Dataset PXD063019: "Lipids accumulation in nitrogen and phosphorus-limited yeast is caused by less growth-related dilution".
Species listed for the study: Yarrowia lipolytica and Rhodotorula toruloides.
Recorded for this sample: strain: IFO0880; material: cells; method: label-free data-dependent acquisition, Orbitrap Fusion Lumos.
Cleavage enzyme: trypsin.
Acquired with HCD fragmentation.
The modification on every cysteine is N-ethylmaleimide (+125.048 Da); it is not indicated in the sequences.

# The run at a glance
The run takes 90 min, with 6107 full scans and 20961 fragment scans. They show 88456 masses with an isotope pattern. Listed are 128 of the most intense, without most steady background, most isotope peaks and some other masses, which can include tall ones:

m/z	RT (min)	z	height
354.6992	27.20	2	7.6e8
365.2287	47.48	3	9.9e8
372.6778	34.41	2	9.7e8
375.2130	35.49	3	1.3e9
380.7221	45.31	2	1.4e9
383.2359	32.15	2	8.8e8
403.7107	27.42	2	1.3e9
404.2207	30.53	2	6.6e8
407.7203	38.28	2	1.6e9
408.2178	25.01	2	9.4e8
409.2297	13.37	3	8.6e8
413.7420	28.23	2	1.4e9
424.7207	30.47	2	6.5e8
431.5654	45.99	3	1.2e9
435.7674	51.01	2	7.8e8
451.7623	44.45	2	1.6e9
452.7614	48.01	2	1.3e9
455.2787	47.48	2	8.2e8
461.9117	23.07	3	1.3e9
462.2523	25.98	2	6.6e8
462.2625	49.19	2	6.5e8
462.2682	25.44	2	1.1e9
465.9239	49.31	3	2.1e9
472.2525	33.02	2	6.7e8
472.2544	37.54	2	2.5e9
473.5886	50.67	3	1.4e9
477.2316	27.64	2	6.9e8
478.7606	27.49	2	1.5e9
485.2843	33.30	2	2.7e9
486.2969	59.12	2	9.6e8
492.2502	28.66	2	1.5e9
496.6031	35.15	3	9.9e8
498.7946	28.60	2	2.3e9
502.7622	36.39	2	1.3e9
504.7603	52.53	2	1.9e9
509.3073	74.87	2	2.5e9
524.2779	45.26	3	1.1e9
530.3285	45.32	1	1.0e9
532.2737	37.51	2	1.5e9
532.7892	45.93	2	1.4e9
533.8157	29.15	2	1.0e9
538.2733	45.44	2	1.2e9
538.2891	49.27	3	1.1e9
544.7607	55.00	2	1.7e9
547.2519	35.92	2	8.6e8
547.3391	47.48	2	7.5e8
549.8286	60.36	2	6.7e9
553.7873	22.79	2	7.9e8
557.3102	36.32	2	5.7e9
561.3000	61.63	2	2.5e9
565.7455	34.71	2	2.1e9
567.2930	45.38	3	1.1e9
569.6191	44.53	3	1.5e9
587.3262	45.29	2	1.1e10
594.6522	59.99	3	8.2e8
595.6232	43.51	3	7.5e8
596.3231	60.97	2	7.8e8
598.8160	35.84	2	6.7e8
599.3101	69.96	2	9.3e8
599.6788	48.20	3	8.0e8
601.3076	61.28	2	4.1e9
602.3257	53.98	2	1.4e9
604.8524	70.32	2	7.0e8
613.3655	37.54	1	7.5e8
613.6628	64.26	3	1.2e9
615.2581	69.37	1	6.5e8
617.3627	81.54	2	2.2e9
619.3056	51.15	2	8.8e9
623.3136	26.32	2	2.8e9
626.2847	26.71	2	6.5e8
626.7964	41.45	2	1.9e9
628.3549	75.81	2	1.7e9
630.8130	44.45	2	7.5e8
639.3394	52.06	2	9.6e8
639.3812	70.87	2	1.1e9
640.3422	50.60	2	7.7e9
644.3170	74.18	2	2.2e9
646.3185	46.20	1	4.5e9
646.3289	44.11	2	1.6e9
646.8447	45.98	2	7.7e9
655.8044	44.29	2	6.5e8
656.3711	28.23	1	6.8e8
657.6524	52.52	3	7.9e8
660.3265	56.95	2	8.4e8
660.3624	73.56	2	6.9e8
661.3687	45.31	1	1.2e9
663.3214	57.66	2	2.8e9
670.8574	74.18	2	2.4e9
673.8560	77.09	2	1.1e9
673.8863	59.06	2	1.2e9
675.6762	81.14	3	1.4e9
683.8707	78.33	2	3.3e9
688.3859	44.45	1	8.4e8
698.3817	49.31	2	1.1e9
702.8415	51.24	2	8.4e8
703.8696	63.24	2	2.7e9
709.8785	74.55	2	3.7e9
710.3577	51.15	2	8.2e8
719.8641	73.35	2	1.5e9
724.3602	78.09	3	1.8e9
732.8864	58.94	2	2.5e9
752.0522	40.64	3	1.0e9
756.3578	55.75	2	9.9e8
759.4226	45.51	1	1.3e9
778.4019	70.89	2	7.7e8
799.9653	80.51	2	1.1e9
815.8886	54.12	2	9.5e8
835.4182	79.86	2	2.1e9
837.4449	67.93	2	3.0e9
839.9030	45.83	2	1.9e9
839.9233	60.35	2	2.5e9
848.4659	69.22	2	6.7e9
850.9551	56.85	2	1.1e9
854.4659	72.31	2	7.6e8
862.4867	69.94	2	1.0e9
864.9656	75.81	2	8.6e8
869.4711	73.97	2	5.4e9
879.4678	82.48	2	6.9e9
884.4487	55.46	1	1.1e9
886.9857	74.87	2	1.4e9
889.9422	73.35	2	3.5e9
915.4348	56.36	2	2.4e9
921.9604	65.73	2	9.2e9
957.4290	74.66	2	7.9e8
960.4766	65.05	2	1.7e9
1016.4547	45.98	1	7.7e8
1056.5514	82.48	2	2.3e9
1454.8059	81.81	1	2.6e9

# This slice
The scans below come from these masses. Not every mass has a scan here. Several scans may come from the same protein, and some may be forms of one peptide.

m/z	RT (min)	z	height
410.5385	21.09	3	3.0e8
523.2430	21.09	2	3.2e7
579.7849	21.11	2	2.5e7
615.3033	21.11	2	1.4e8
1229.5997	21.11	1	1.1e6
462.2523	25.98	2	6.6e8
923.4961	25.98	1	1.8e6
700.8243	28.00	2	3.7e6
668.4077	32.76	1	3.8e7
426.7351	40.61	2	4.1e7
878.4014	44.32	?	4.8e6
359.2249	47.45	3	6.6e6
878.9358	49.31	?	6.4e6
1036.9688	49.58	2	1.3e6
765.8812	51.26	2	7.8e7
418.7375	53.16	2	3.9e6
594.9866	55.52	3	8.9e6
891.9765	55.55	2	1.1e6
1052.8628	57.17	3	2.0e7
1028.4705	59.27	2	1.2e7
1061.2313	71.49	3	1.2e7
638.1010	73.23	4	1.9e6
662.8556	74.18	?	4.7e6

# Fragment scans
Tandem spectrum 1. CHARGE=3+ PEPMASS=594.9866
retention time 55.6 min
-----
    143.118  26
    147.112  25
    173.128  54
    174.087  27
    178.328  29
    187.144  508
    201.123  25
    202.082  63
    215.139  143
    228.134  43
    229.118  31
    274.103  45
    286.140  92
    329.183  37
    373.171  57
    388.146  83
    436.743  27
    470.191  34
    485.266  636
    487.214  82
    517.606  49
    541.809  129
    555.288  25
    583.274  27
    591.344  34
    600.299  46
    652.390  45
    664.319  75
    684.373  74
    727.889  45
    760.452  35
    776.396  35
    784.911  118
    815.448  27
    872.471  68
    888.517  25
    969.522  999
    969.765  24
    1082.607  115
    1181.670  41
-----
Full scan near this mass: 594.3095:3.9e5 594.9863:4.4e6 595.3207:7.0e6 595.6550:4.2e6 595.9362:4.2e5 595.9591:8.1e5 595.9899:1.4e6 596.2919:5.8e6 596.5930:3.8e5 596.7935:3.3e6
Candidate peptides:
#1 TLNSGQ[Deamidated]VIPGYGHAVLR - 0.95
Source protein: Citrate synthase (RHTO0S_29e00408g, A0A061BRH6)
Labelled peaks: {"174.087": "int(NS-CO)", "187.144": "a2", "201.123": "int(Q[Deamidated]V-CO)", "202.082": "int(NS)", "215.139": "b2", "228.134": "int(LN)", "229.118": "int(Q[Deamidated]V)", "274.103": "int(SGQ[Deamidated])", "286.140": "int(GQ[Deamidated]V)", "329.183": "b3", "373.171": "int(SGQ[Deamidated]V)", "388.146": "int(NSGQ[Deamidated])", "436.743": "y8²⁺", "485.266": "y9²⁺", "541.809": "y10²⁺", "591.344": "y11²⁺", "652.390": "y6", "684.373": "y13²⁺", "727.889": "y14²⁺", "776.396": "y15-NH3²⁺", "784.911": "y15²⁺", "815.448": "y7", "872.471": "y8", "969.522": "y9", "1082.607": "y10", "1181.670": "y11"}

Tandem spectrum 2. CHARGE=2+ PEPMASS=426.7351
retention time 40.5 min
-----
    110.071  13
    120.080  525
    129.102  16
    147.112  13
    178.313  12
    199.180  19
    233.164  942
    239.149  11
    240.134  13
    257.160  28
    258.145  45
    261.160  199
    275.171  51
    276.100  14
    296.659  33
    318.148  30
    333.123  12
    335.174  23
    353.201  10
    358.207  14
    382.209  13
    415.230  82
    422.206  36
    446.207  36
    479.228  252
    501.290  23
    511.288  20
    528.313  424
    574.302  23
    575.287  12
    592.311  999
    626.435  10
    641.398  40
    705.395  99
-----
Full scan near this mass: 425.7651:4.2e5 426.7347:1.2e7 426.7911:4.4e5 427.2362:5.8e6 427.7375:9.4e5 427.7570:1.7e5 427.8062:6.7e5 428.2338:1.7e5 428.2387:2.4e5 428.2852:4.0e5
Candidate peptides:
#1 FILGM[Oxidation]QK - 0.99
Source protein: Citrate synthase (RHTO0S_29e00408g, A0A061BRH6)
Labelled peaks: {"120.080": "F immonium", "129.102": "y1-H2O", "147.112": "y1", "233.164": "a2", "257.160": "y2-H2O", "258.145": "y2-NH3", "261.160": "b2", "275.171": "y2", "276.100": "int(M[Oxidation]Q)", "296.659": "y5²⁺", "318.148": "int(LGM[Oxidation])", "333.123": "int(GM[Oxidation]Q)", "353.201": "y6²⁺", "358.207": "y3-CH4SO", "415.230": "y4-CH4SO", "422.206": "y3", "446.207": "int(LGM[Oxidation]Q)", "479.228": "y4", "528.313": "y5-CH4SO", "575.287": "y5-NH3", "592.311": "y5", "641.398": "y6-CH4SO", "705.395": "y6"}

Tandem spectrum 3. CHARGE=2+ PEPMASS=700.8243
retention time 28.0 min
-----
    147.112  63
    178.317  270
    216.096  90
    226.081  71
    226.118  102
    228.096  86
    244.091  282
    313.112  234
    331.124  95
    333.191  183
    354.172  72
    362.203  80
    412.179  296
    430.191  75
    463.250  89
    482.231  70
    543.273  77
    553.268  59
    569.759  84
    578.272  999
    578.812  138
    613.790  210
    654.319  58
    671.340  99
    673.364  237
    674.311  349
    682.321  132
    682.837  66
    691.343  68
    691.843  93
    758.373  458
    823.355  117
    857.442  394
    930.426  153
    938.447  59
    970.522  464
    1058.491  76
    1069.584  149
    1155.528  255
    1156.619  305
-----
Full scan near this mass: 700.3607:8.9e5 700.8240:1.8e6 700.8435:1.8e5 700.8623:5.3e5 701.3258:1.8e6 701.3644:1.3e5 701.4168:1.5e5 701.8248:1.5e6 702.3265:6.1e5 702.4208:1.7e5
Candidate peptides:
#1 SSAPQQQPEDWK - 0.99
Source protein: RNA helicase (FGENESH: predicted gene_18.30, A0A0K3CR90)
Labelled peaks: {"147.112": "y1", "228.096": "b3-H2O", "333.191": "y2", "482.231": "int(PQQQ)", "569.759": "y9-NH3²⁺", "578.272": "y9²⁺", "613.790": "y10²⁺", "674.311": "y5", "930.426": "y7", "1058.491": "y8", "1155.528": "y9"}

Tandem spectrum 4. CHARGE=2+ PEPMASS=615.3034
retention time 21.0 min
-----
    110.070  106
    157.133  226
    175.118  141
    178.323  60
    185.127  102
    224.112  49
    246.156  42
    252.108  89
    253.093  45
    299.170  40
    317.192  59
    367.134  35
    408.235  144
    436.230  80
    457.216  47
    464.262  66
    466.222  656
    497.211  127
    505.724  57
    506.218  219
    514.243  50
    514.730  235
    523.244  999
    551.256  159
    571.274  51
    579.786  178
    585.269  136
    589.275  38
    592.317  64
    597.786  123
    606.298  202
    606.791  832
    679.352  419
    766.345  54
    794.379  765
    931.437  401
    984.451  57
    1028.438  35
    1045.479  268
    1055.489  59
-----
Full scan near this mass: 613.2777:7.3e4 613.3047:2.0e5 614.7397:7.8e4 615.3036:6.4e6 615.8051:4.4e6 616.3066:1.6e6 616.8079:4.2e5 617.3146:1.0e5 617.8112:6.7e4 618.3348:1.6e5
Candidate peptides:
#1 ALNHDSQFAAR - 0.99
Source protein: Citrate synthase (RHTO0S_29e00408g, A0A061BRH6)
Labelled peaks: {"110.070": "H immonium", "157.133": "a2", "175.118": "y1", "185.127": "b2", "224.112": "int(NH-CO)", "246.156": "y2", "252.108": "int(NH)", "253.093": "int(HD)", "299.170": "b3", "317.192": "y3", "367.134": "int(NHD)", "408.235": "a4", "436.230": "b4", "457.216": "b8²⁺", "464.262": "y4", "466.222": "y8²⁺", "514.243": "y9-H2O²⁺", "514.730": "y9-NH3²⁺", "523.244": "y9²⁺", "551.256": "b5", "571.274": "y10-NH3²⁺", "579.786": "y10²⁺", "592.317": "y5", "606.298": "prec-H2O²⁺", "606.791": "prec-NH3²⁺", "679.352": "y6", "766.345": "b7", "794.379": "y7", "931.437": "y8", "984.451": "b9", "1045.479": "y9", "1055.489": "b10"}

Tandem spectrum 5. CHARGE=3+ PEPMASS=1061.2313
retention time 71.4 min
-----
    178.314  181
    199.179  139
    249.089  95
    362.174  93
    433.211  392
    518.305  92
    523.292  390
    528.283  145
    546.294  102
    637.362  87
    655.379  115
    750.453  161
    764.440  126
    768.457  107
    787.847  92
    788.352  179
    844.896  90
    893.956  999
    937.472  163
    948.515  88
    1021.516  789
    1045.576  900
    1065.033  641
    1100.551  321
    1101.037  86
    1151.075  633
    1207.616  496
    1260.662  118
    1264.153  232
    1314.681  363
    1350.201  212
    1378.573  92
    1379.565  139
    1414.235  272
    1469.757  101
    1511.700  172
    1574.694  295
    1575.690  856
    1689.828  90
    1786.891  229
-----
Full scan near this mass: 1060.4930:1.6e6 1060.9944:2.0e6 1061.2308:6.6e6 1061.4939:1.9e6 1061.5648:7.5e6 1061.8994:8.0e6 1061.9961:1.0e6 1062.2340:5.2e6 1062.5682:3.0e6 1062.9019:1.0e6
Candidate peptides:
#1 LIQGAATLLTASPASPPSSSASQPPSPELHLR - 0.99
Source protein: General negative regulator of transcription subunit 1 (Rt10032_c17g5878, A0A511KNE0)
Labelled peaks: {"199.179": "a2", "523.292": "y9²⁺", "637.362": "b7-H2O", "655.379": "b7", "750.453": "b8-H2O", "764.440": "y6", "768.457": "b8", "893.956": "y17²⁺", "937.472": "y18²⁺", "948.515": "y8", "1021.516": "y20²⁺", "1045.576": "y9", "1065.033": "y21²⁺", "1100.551": "y22²⁺", "1151.075": "y23²⁺", "1207.616": "y24²⁺", "1260.662": "y11", "1264.153": "y25²⁺", "1314.681": "y26²⁺", "1350.201": "y27²⁺", "1414.235": "y29²⁺", "1469.757": "y30-NH3²⁺", "1786.891": "y17"}
Probably co-isolated: M[Oxidation]TLALPVGAVM[Oxidation]NCADNSGAK (2+), giving b2 249.089, b3 362.174, b4 433.211, b5 546.294, y13 1378.573, y15 1574.694

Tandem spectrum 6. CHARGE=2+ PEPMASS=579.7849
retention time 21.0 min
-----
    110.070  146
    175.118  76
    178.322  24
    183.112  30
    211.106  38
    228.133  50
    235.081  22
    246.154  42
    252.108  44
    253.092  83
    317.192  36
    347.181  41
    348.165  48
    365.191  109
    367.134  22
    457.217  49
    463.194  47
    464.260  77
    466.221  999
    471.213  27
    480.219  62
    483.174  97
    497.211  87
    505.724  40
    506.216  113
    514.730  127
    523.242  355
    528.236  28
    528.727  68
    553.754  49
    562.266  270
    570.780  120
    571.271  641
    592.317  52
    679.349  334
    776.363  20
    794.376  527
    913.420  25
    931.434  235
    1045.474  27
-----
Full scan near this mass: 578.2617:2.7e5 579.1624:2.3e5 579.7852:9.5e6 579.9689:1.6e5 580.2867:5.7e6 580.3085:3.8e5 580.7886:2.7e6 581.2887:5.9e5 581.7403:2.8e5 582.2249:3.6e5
Against scan 4, the neutral mass is about 71.04 Da lighter. The two peak together, so the shorter may have broken off the longer in the ion source. Shared peaks include scan 4's y4, y5, y6, y7, y8, y8²⁺, y9 and y9²⁺. Shifted by that mass: scan 4's b3 to 228.133 (b2 here), b4 to 365.191 (b3 here), b5 to 480.219 (b4 here), b9 to 913.420 (b8 here).
Candidate peptides:
#1 LNHDSQFAAR - 0.99
Source protein: Citrate synthase (RHTO0S_29e00408g, A0A061BRH6)
Labelled peaks: {"110.070": "H immonium", "175.118": "y1", "211.106": "b2-NH3", "228.133": "b2", "246.154": "y2", "252.108": "int(NH)", "253.092": "int(HD)", "317.192": "y3", "347.181": "b3-H2O", "365.191": "b3", "367.134": "int(NHD)", "463.194": "b4-NH3", "464.260": "y4", "466.221": "y8²⁺", "480.219": "b4", "514.730": "y9-NH3²⁺", "523.242": "y9²⁺", "570.780": "prec-H2O²⁺", "571.271": "prec-NH3²⁺", "592.317": "y5", "679.349": "y6", "776.363": "y7-H2O", "794.376": "y7", "913.420": "b8", "931.434": "y8", "1045.474": "y9"}

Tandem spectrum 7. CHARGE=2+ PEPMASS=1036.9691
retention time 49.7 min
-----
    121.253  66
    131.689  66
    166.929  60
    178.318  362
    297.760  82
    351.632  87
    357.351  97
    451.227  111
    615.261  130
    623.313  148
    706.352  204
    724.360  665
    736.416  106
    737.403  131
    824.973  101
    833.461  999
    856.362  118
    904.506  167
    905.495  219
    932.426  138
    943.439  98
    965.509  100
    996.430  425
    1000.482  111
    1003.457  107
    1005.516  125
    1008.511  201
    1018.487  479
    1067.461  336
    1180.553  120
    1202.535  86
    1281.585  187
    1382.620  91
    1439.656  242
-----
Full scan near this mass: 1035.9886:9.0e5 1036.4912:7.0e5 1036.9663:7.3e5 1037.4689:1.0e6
Candidate peptides:
#1 DTDTSLGTTLAGGSDM[Oxidation]ASVEK with an M+1 precursor - 0.90
Source protein: BY PROTMAP: gi|472581270|gb|EMS19014.1| protein phosphatase [Rhodosporidium toruloides NP11] gi|647399928|emb|CDR44912.1| RHTO0S10e03092g1_1 [Rhodosporidium toruloides] (FGENESH: predicted gene_6.273, A0A0K3CG44)
Labelled peaks: {"615.261": "b6-H2O", "932.426": "y10-CH4SO", "996.430": "y10", "1003.457": "y11-CH4SO", "1067.461": "y11", "1180.553": "y12", "1281.585": "y13", "1382.620": "y14", "1439.656": "y15"}

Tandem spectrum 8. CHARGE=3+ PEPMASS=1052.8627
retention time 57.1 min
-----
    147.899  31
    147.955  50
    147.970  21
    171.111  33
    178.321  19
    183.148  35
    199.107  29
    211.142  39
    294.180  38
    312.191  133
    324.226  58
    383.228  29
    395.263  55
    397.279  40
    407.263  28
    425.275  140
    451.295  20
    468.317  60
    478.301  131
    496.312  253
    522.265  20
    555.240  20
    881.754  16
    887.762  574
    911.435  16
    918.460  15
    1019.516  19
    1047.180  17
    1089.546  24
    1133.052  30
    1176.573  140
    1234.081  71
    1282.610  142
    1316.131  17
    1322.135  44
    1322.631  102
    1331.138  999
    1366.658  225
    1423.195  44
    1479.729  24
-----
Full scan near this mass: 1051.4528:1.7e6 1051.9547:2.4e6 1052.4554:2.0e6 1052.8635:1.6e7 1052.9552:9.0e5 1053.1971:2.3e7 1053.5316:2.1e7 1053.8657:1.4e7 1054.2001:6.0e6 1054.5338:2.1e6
Candidate peptides:
#1 TPLLAPPDSSAPSSPTGSTATLSPSASRPSYR - 0.90
Source protein: Glutathione hydrolase (FGENESH: predicted gene_11.133, A0A0K3CRJ7)
Labelled peaks: {"171.111": "a2", "183.148": "int(PL-CO)", "199.107": "b2", "211.142": "int(PL)", "294.180": "b3-H2O", "312.191": "b3", "324.226": "int(PLL)", "395.263": "int(PLLA)", "397.279": "a4", "407.263": "b4-H2O", "425.275": "b4", "468.317": "a5", "478.301": "b5-H2O", "496.312": "b5", "522.265": "y4", "555.240": "int(PPDSSA)", "918.460": "y18²⁺", "1047.180": "prec-NH3³⁺", "1089.546": "y22²⁺", "1133.052": "y23²⁺", "1176.573": "y24²⁺", "1234.081": "y25²⁺", "1282.610": "y26²⁺", "1322.135": "y27-H2O²⁺", "1322.631": "y27-NH3²⁺", "1331.138": "y27²⁺", "1366.658": "y28²⁺", "1423.195": "y29²⁺", "1479.729": "y30²⁺"}

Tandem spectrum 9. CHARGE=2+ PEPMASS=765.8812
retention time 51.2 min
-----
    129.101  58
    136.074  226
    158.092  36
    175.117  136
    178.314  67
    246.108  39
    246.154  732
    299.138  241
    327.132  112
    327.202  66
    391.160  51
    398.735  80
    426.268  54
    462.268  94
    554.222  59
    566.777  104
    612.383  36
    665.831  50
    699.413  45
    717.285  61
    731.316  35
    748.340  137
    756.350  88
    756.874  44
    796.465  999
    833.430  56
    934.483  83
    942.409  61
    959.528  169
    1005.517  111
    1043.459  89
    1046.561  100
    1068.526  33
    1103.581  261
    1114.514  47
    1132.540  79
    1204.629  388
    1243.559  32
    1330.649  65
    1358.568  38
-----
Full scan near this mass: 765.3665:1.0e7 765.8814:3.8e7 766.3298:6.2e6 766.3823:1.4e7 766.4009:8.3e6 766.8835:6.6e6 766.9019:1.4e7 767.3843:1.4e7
Candidate peptides:
#1 YYTGSYPSGGPIIR - 0.99
Source protein: Glutathione hydrolase (FGENESH: predicted gene_11.133, A0A0K3CRJ7)
Labelled peaks: {"136.074": "Y immonium", "158.092": "y1-NH3", "175.117": "y1", "246.108": "int(TGS)", "299.138": "a2", "327.132": "b2", "398.735": "y8²⁺", "554.222": "b5-H2O", "612.383": "y6", "699.413": "y7", "717.285": "b6-H2O", "756.874": "prec-H2O²⁺", "796.465": "y8", "959.528": "y9", "1046.561": "y10", "1103.581": "y11", "1204.629": "y12", "1243.559": "b12"}

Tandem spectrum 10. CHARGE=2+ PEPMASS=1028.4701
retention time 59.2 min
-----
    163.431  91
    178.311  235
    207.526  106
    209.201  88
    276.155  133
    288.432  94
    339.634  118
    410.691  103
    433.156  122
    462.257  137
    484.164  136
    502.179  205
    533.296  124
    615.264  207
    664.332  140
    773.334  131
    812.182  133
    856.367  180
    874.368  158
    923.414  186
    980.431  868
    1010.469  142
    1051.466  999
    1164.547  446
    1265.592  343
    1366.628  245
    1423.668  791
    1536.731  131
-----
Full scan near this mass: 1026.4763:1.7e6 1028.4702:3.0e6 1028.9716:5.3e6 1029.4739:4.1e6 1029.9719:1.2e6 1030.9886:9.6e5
Candidate peptides:
#1 DTDTSLGTTLAGGSDMASVEK - 0.99
Source protein: BY PROTMAP: gi|472581270|gb|EMS19014.1| protein phosphatase [Rhodosporidium toruloides NP11] gi|647399928|emb|CDR44912.1| RHTO0S10e03092g1_1 [Rhodosporidium toruloides] (FGENESH: predicted gene_6.273, A0A0K3CG44)
Labelled peaks: {"276.155": "y2", "433.156": "b4", "462.257": "y4", "502.179": "b5-H2O", "533.296": "y5", "615.264": "b6-H2O", "664.332": "y6", "773.334": "b8-H2O", "874.368": "b9-H2O", "923.414": "y9", "980.431": "y10", "1051.466": "y11", "1164.547": "y12", "1265.592": "y13", "1366.628": "y14", "1423.668": "y15", "1536.731": "y16"}

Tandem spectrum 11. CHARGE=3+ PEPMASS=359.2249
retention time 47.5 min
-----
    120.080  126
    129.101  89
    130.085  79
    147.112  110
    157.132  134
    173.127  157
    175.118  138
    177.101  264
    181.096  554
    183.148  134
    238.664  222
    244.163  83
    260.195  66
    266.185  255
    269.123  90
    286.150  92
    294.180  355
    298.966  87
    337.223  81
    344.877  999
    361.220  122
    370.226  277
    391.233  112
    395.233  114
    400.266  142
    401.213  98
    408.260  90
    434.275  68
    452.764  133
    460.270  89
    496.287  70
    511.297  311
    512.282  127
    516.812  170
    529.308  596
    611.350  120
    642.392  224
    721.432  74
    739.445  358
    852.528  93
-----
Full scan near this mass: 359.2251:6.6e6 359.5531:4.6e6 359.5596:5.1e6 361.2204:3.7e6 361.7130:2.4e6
Candidate peptides: unidentified

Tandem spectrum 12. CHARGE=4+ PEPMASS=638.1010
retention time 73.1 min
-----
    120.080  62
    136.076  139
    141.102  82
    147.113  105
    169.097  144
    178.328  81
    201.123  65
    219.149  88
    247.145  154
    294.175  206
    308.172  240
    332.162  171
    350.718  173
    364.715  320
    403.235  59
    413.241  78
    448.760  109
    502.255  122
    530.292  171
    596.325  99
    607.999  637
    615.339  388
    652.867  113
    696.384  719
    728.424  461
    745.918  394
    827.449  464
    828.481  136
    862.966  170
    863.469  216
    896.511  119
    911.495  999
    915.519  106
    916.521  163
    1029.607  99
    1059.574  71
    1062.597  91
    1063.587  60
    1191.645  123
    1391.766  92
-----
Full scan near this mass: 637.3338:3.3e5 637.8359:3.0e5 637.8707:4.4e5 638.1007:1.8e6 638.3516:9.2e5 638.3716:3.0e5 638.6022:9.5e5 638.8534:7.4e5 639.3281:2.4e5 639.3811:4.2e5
Candidate peptides:
#1 VHHQLLPAYVSIESTFRPDLVK - 0.99
Source protein: Glutathione hydrolase (FGENESH: predicted gene_11.133, A0A0K3CRJ7)
Labelled peaks: {"120.080": "F immonium", "136.076": "Y immonium", "141.102": "int(PA-CO)", "147.113": "y1", "169.097": "int(PA)", "201.123": "int(SI)", "308.172": "b5²⁺", "332.162": "int(PAY)", "364.715": "b6²⁺", "413.241": "b7²⁺", "448.760": "b8²⁺", "502.255": "b4", "530.292": "b9²⁺", "596.325": "y10²⁺", "607.999": "y16³⁺", "615.339": "b5", "652.867": "y11²⁺", "696.384": "y12²⁺", "728.424": "b6", "745.918": "y13²⁺", "827.449": "y14²⁺", "862.966": "y15²⁺", "863.469": "y15²⁺ M+1", "896.511": "b8", "911.495": "y16²⁺", "1059.574": "b9", "1062.597": "y9", "1191.645": "y10", "1391.766": "y12"}

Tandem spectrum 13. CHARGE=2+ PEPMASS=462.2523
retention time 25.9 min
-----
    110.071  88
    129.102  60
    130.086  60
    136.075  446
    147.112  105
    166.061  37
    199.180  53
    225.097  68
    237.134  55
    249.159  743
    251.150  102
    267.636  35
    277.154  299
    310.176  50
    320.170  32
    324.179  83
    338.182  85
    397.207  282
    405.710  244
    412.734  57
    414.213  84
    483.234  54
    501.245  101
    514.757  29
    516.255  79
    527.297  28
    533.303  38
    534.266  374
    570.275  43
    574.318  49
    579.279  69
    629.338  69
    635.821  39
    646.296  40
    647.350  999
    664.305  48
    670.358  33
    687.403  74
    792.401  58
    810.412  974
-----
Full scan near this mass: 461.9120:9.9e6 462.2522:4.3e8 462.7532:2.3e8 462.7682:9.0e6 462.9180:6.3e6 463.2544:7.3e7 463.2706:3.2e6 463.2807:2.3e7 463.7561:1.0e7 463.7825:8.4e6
Candidate peptides:
#1 IYLHSYK - 0.99
Source protein: Citrate synthase (RHTO0S_29e00408g, A0A061BRH6)
Labelled peaks: {"110.071": "H immonium", "129.102": "y1-H2O", "130.086": "y1-NH3", "136.075": "Y immonium", "147.112": "y1", "225.097": "int(HS)", "249.159": "a2", "251.150": "int(LH)", "267.636": "y4²⁺", "277.154": "b2", "310.176": "y2", "320.170": "int(LHS-H2O)", "324.179": "y5²⁺", "338.182": "int(LHS)", "397.207": "y3", "405.710": "y6²⁺", "414.213": "int(YLH)", "501.245": "int(YLHS)", "516.255": "y4-H2O", "527.297": "b4", "534.266": "y4", "629.338": "y5-H2O", "647.350": "y5", "792.401": "y6-H2O", "810.412": "y6"}

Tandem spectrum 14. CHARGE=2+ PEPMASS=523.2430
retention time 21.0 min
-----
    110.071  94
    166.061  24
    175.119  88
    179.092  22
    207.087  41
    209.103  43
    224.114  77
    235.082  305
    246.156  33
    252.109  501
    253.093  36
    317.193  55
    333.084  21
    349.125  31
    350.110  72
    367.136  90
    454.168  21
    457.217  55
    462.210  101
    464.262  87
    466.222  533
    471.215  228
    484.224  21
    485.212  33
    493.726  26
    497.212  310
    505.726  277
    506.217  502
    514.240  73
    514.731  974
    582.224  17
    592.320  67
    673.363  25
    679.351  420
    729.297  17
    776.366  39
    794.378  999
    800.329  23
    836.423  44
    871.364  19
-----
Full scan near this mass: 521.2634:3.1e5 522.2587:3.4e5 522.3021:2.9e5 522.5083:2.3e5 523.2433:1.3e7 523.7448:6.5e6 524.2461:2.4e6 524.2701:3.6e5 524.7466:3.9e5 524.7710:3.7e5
Relative to scan 6, the neutral mass is about 113.08 Da lighter. The two peak together, so the shorter may have broken off the longer in the ion source. Shared peaks include scan 6's y1, y2, y3, y4, y5, y6, y7 and y8²⁺. Shifted by that mass: scan 6's b3 to 252.109 (b2 here), b4 to 367.136 (b3 here), b8 to 800.329 (b7 here).
Candidate peptides:
#1 NHDSQFAAR - 0.99
Source protein: Citrate synthase (RHTO0S_29e00408g, A0A061BRH6)
Labelled peaks: {"110.071": "H immonium", "175.119": "y1", "224.114": "a2", "235.082": "b2-NH3", "246.156": "y2", "252.109": "b2", "253.093": "int(HD)", "317.193": "y3", "349.125": "b3-H2O", "350.110": "b3-NH3", "367.136": "b3", "454.168": "b4", "457.217": "y8-H2O²⁺", "464.262": "y4", "466.222": "y8²⁺", "514.240": "prec-H2O²⁺", "514.731": "prec-NH3²⁺", "582.224": "b5", "592.320": "y5", "679.351": "y6", "729.297": "b6", "776.366": "y7-H2O", "794.378": "y7", "800.329": "b7", "871.364": "b8"}

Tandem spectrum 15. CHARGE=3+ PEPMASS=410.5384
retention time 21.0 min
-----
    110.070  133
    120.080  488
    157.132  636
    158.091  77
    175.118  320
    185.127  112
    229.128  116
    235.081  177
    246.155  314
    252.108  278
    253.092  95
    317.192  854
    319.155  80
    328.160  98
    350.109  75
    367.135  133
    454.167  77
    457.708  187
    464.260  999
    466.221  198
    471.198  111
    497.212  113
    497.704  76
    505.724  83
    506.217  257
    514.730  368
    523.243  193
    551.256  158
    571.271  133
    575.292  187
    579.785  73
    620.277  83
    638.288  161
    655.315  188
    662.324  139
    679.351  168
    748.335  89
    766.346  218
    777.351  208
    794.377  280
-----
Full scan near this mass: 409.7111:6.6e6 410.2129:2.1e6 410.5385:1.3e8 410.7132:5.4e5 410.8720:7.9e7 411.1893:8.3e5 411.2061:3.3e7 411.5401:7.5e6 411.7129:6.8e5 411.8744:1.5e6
The same neutral mass as scan 4, in a different charge state and at about the same time. The peaks in common include scan 4's y2, y3, y4, y6, y7, y8²⁺, y9²⁺ and y10²⁺.
Candidate peptides:
#1 ALNHDSQFAAR - 0.99
Source protein: Citrate synthase (RHTO0S_29e00408g, A0A061BRH6)
Labelled peaks: {"110.070": "H immonium", "120.080": "F immonium", "157.132": "a2", "158.091": "y1-NH3", "175.118": "y1", "185.127": "b2", "229.128": "y2-NH3", "246.155": "y2", "252.108": "int(NH)", "253.092": "int(HD)", "317.192": "y3", "367.135": "int(NHD)", "454.167": "int(NHDS)", "457.708": "y8-NH3²⁺", "464.260": "y4", "466.221": "y8²⁺", "514.730": "y9-NH3²⁺", "523.243": "y9²⁺", "551.256": "b5", "571.271": "y10-NH3²⁺", "575.292": "y5-NH3", "579.785": "y10²⁺", "620.277": "b6-H2O", "638.288": "b6", "662.324": "y6-NH3", "679.351": "y6", "748.335": "b7-H2O", "766.346": "b7", "777.351": "y7-NH3", "794.377": "y7"}

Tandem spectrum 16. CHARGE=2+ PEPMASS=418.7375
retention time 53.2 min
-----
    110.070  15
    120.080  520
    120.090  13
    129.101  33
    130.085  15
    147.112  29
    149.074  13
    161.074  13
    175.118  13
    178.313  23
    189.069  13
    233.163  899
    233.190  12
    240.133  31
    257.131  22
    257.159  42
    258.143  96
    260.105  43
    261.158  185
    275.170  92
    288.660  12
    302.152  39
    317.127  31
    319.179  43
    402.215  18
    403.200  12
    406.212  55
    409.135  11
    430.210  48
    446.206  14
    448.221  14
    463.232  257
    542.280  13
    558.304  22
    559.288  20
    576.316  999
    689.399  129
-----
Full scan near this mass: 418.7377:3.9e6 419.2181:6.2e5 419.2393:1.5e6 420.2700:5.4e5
Compared with scan 2, this peptide measures about 16.00 Da lighter. The peaks in common include scan 2's b2, y1 and y2. Shifted by that mass, divided by the ion's charge: that scan's y3 to 406.212, y4 to 463.232, y5 to 576.316, y5²⁺ to 288.660, y6 to 689.399.
Candidate peptides:
#1 FILGMQK - 0.99
Source protein: Citrate synthase (RHTO0S_29e00408g, A0A061BRH6)
Labelled peaks: {"120.080": "F immonium", "129.101": "y1-H2O", "130.085": "y1-NH3", "147.112": "y1", "161.074": "int(GM-CO)", "189.069": "int(GM)", "233.163": "a2", "257.159": "y2-H2O", "258.143": "y2-NH3", "260.105": "int(MQ)", "261.158": "b2", "275.170": "y2", "288.660": "y5²⁺", "302.152": "int(LGM)", "317.127": "int(GMQ)", "406.212": "y3", "430.210": "int(LGMQ)", "446.206": "y4-NH3", "463.232": "y4", "559.288": "y5-NH3", "576.316": "y5", "689.399": "y6"}

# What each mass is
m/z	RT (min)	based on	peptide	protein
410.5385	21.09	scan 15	ALNHDSQFAAR	Citrate synthase (A0A061BRH6)
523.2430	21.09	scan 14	NHDSQFAAR	Citrate synthase (A0A061BRH6)
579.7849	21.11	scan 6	LNHDSQFAAR	Citrate synthase (A0A061BRH6)
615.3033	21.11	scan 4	ALNHDSQFAAR	Citrate synthase (A0A061BRH6)
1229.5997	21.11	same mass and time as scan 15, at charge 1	ALNHDSQFAAR	Citrate synthase (A0A061BRH6)
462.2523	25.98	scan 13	IYLHSYK	Citrate synthase (A0A061BRH6)
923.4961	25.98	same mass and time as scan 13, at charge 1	IYLHSYK	Citrate synthase (A0A061BRH6)
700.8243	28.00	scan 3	SSAPQQQPEDWK	RNA helicase (A0A0K3CR90)
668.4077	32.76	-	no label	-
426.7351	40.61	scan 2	FILGM[Oxidation]QK	Citrate synthase (A0A061BRH6)
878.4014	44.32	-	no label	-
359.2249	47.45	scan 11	no label	-
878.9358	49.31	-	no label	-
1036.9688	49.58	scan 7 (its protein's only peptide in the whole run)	DTDTSLGTTLAGGSDM[Oxidation]ASVEK with an M+1 precursor	BY PROTMAP: gi|472581270|gb|EMS19014.1| protein phosphatase [Rhodosporidium toruloides NP11] gi|647399928|emb|CDR44912.1| RHTO0S10e03092g1_1 [Rhodosporidium toruloides] (A0A0K3CG44) (rests on one peptide)
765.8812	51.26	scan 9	YYTGSYPSGGPIIR	Glutathione hydrolase (A0A0K3CRJ7)
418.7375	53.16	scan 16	FILGMQK	Citrate synthase (A0A061BRH6)
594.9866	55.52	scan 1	TLNSGQ[Deamidated]VIPGYGHAVLR	Citrate synthase (A0A061BRH6)
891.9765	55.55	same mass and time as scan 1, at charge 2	TLNSGQ[Deamidated]VIPGYGHAVLR	Citrate synthase (A0A061BRH6)
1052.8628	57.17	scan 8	TPLLAPPDSSAPSSPTGSTATLSPSASRPSYR	Glutathione hydrolase (A0A0K3CRJ7)
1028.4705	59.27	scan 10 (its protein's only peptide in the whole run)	DTDTSLGTTLAGGSDMASVEK	BY PROTMAP: gi|472581270|gb|EMS19014.1| protein phosphatase [Rhodosporidium toruloides NP11] gi|647399928|emb|CDR44912.1| RHTO0S10e03092g1_1 [Rhodosporidium toruloides] (A0A0K3CG44) (rests on one peptide)
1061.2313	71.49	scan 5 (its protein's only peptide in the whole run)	LIQGAATLLTASPASPPSSSASQPPSPELHLR	General negative regulator of transcription subunit 1 (A0A511KNE0) (rests on one peptide)
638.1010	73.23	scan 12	VHHQLLPAYVSIESTFRPDLVK	Glutathione hydrolase (A0A0K3CRJ7)
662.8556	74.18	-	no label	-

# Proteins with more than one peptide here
- Scans 1, 2, 4, 6, 13, 14, 15 and 16: 6 peptides of Citrate synthase (RHTO0S_29e00408g, A0A061BRH6). These scans cover residues 165-175, 207-213, 304-310 and 328-344 of its 457 residues.
- Scans 8, 9 and 12: 3 peptides of Glutathione hydrolase (FGENESH: predicted gene_11.133, A0A0K3CRJ7). These scans cover residues 16-47, 435-448 and 661-682 of its 729 residues.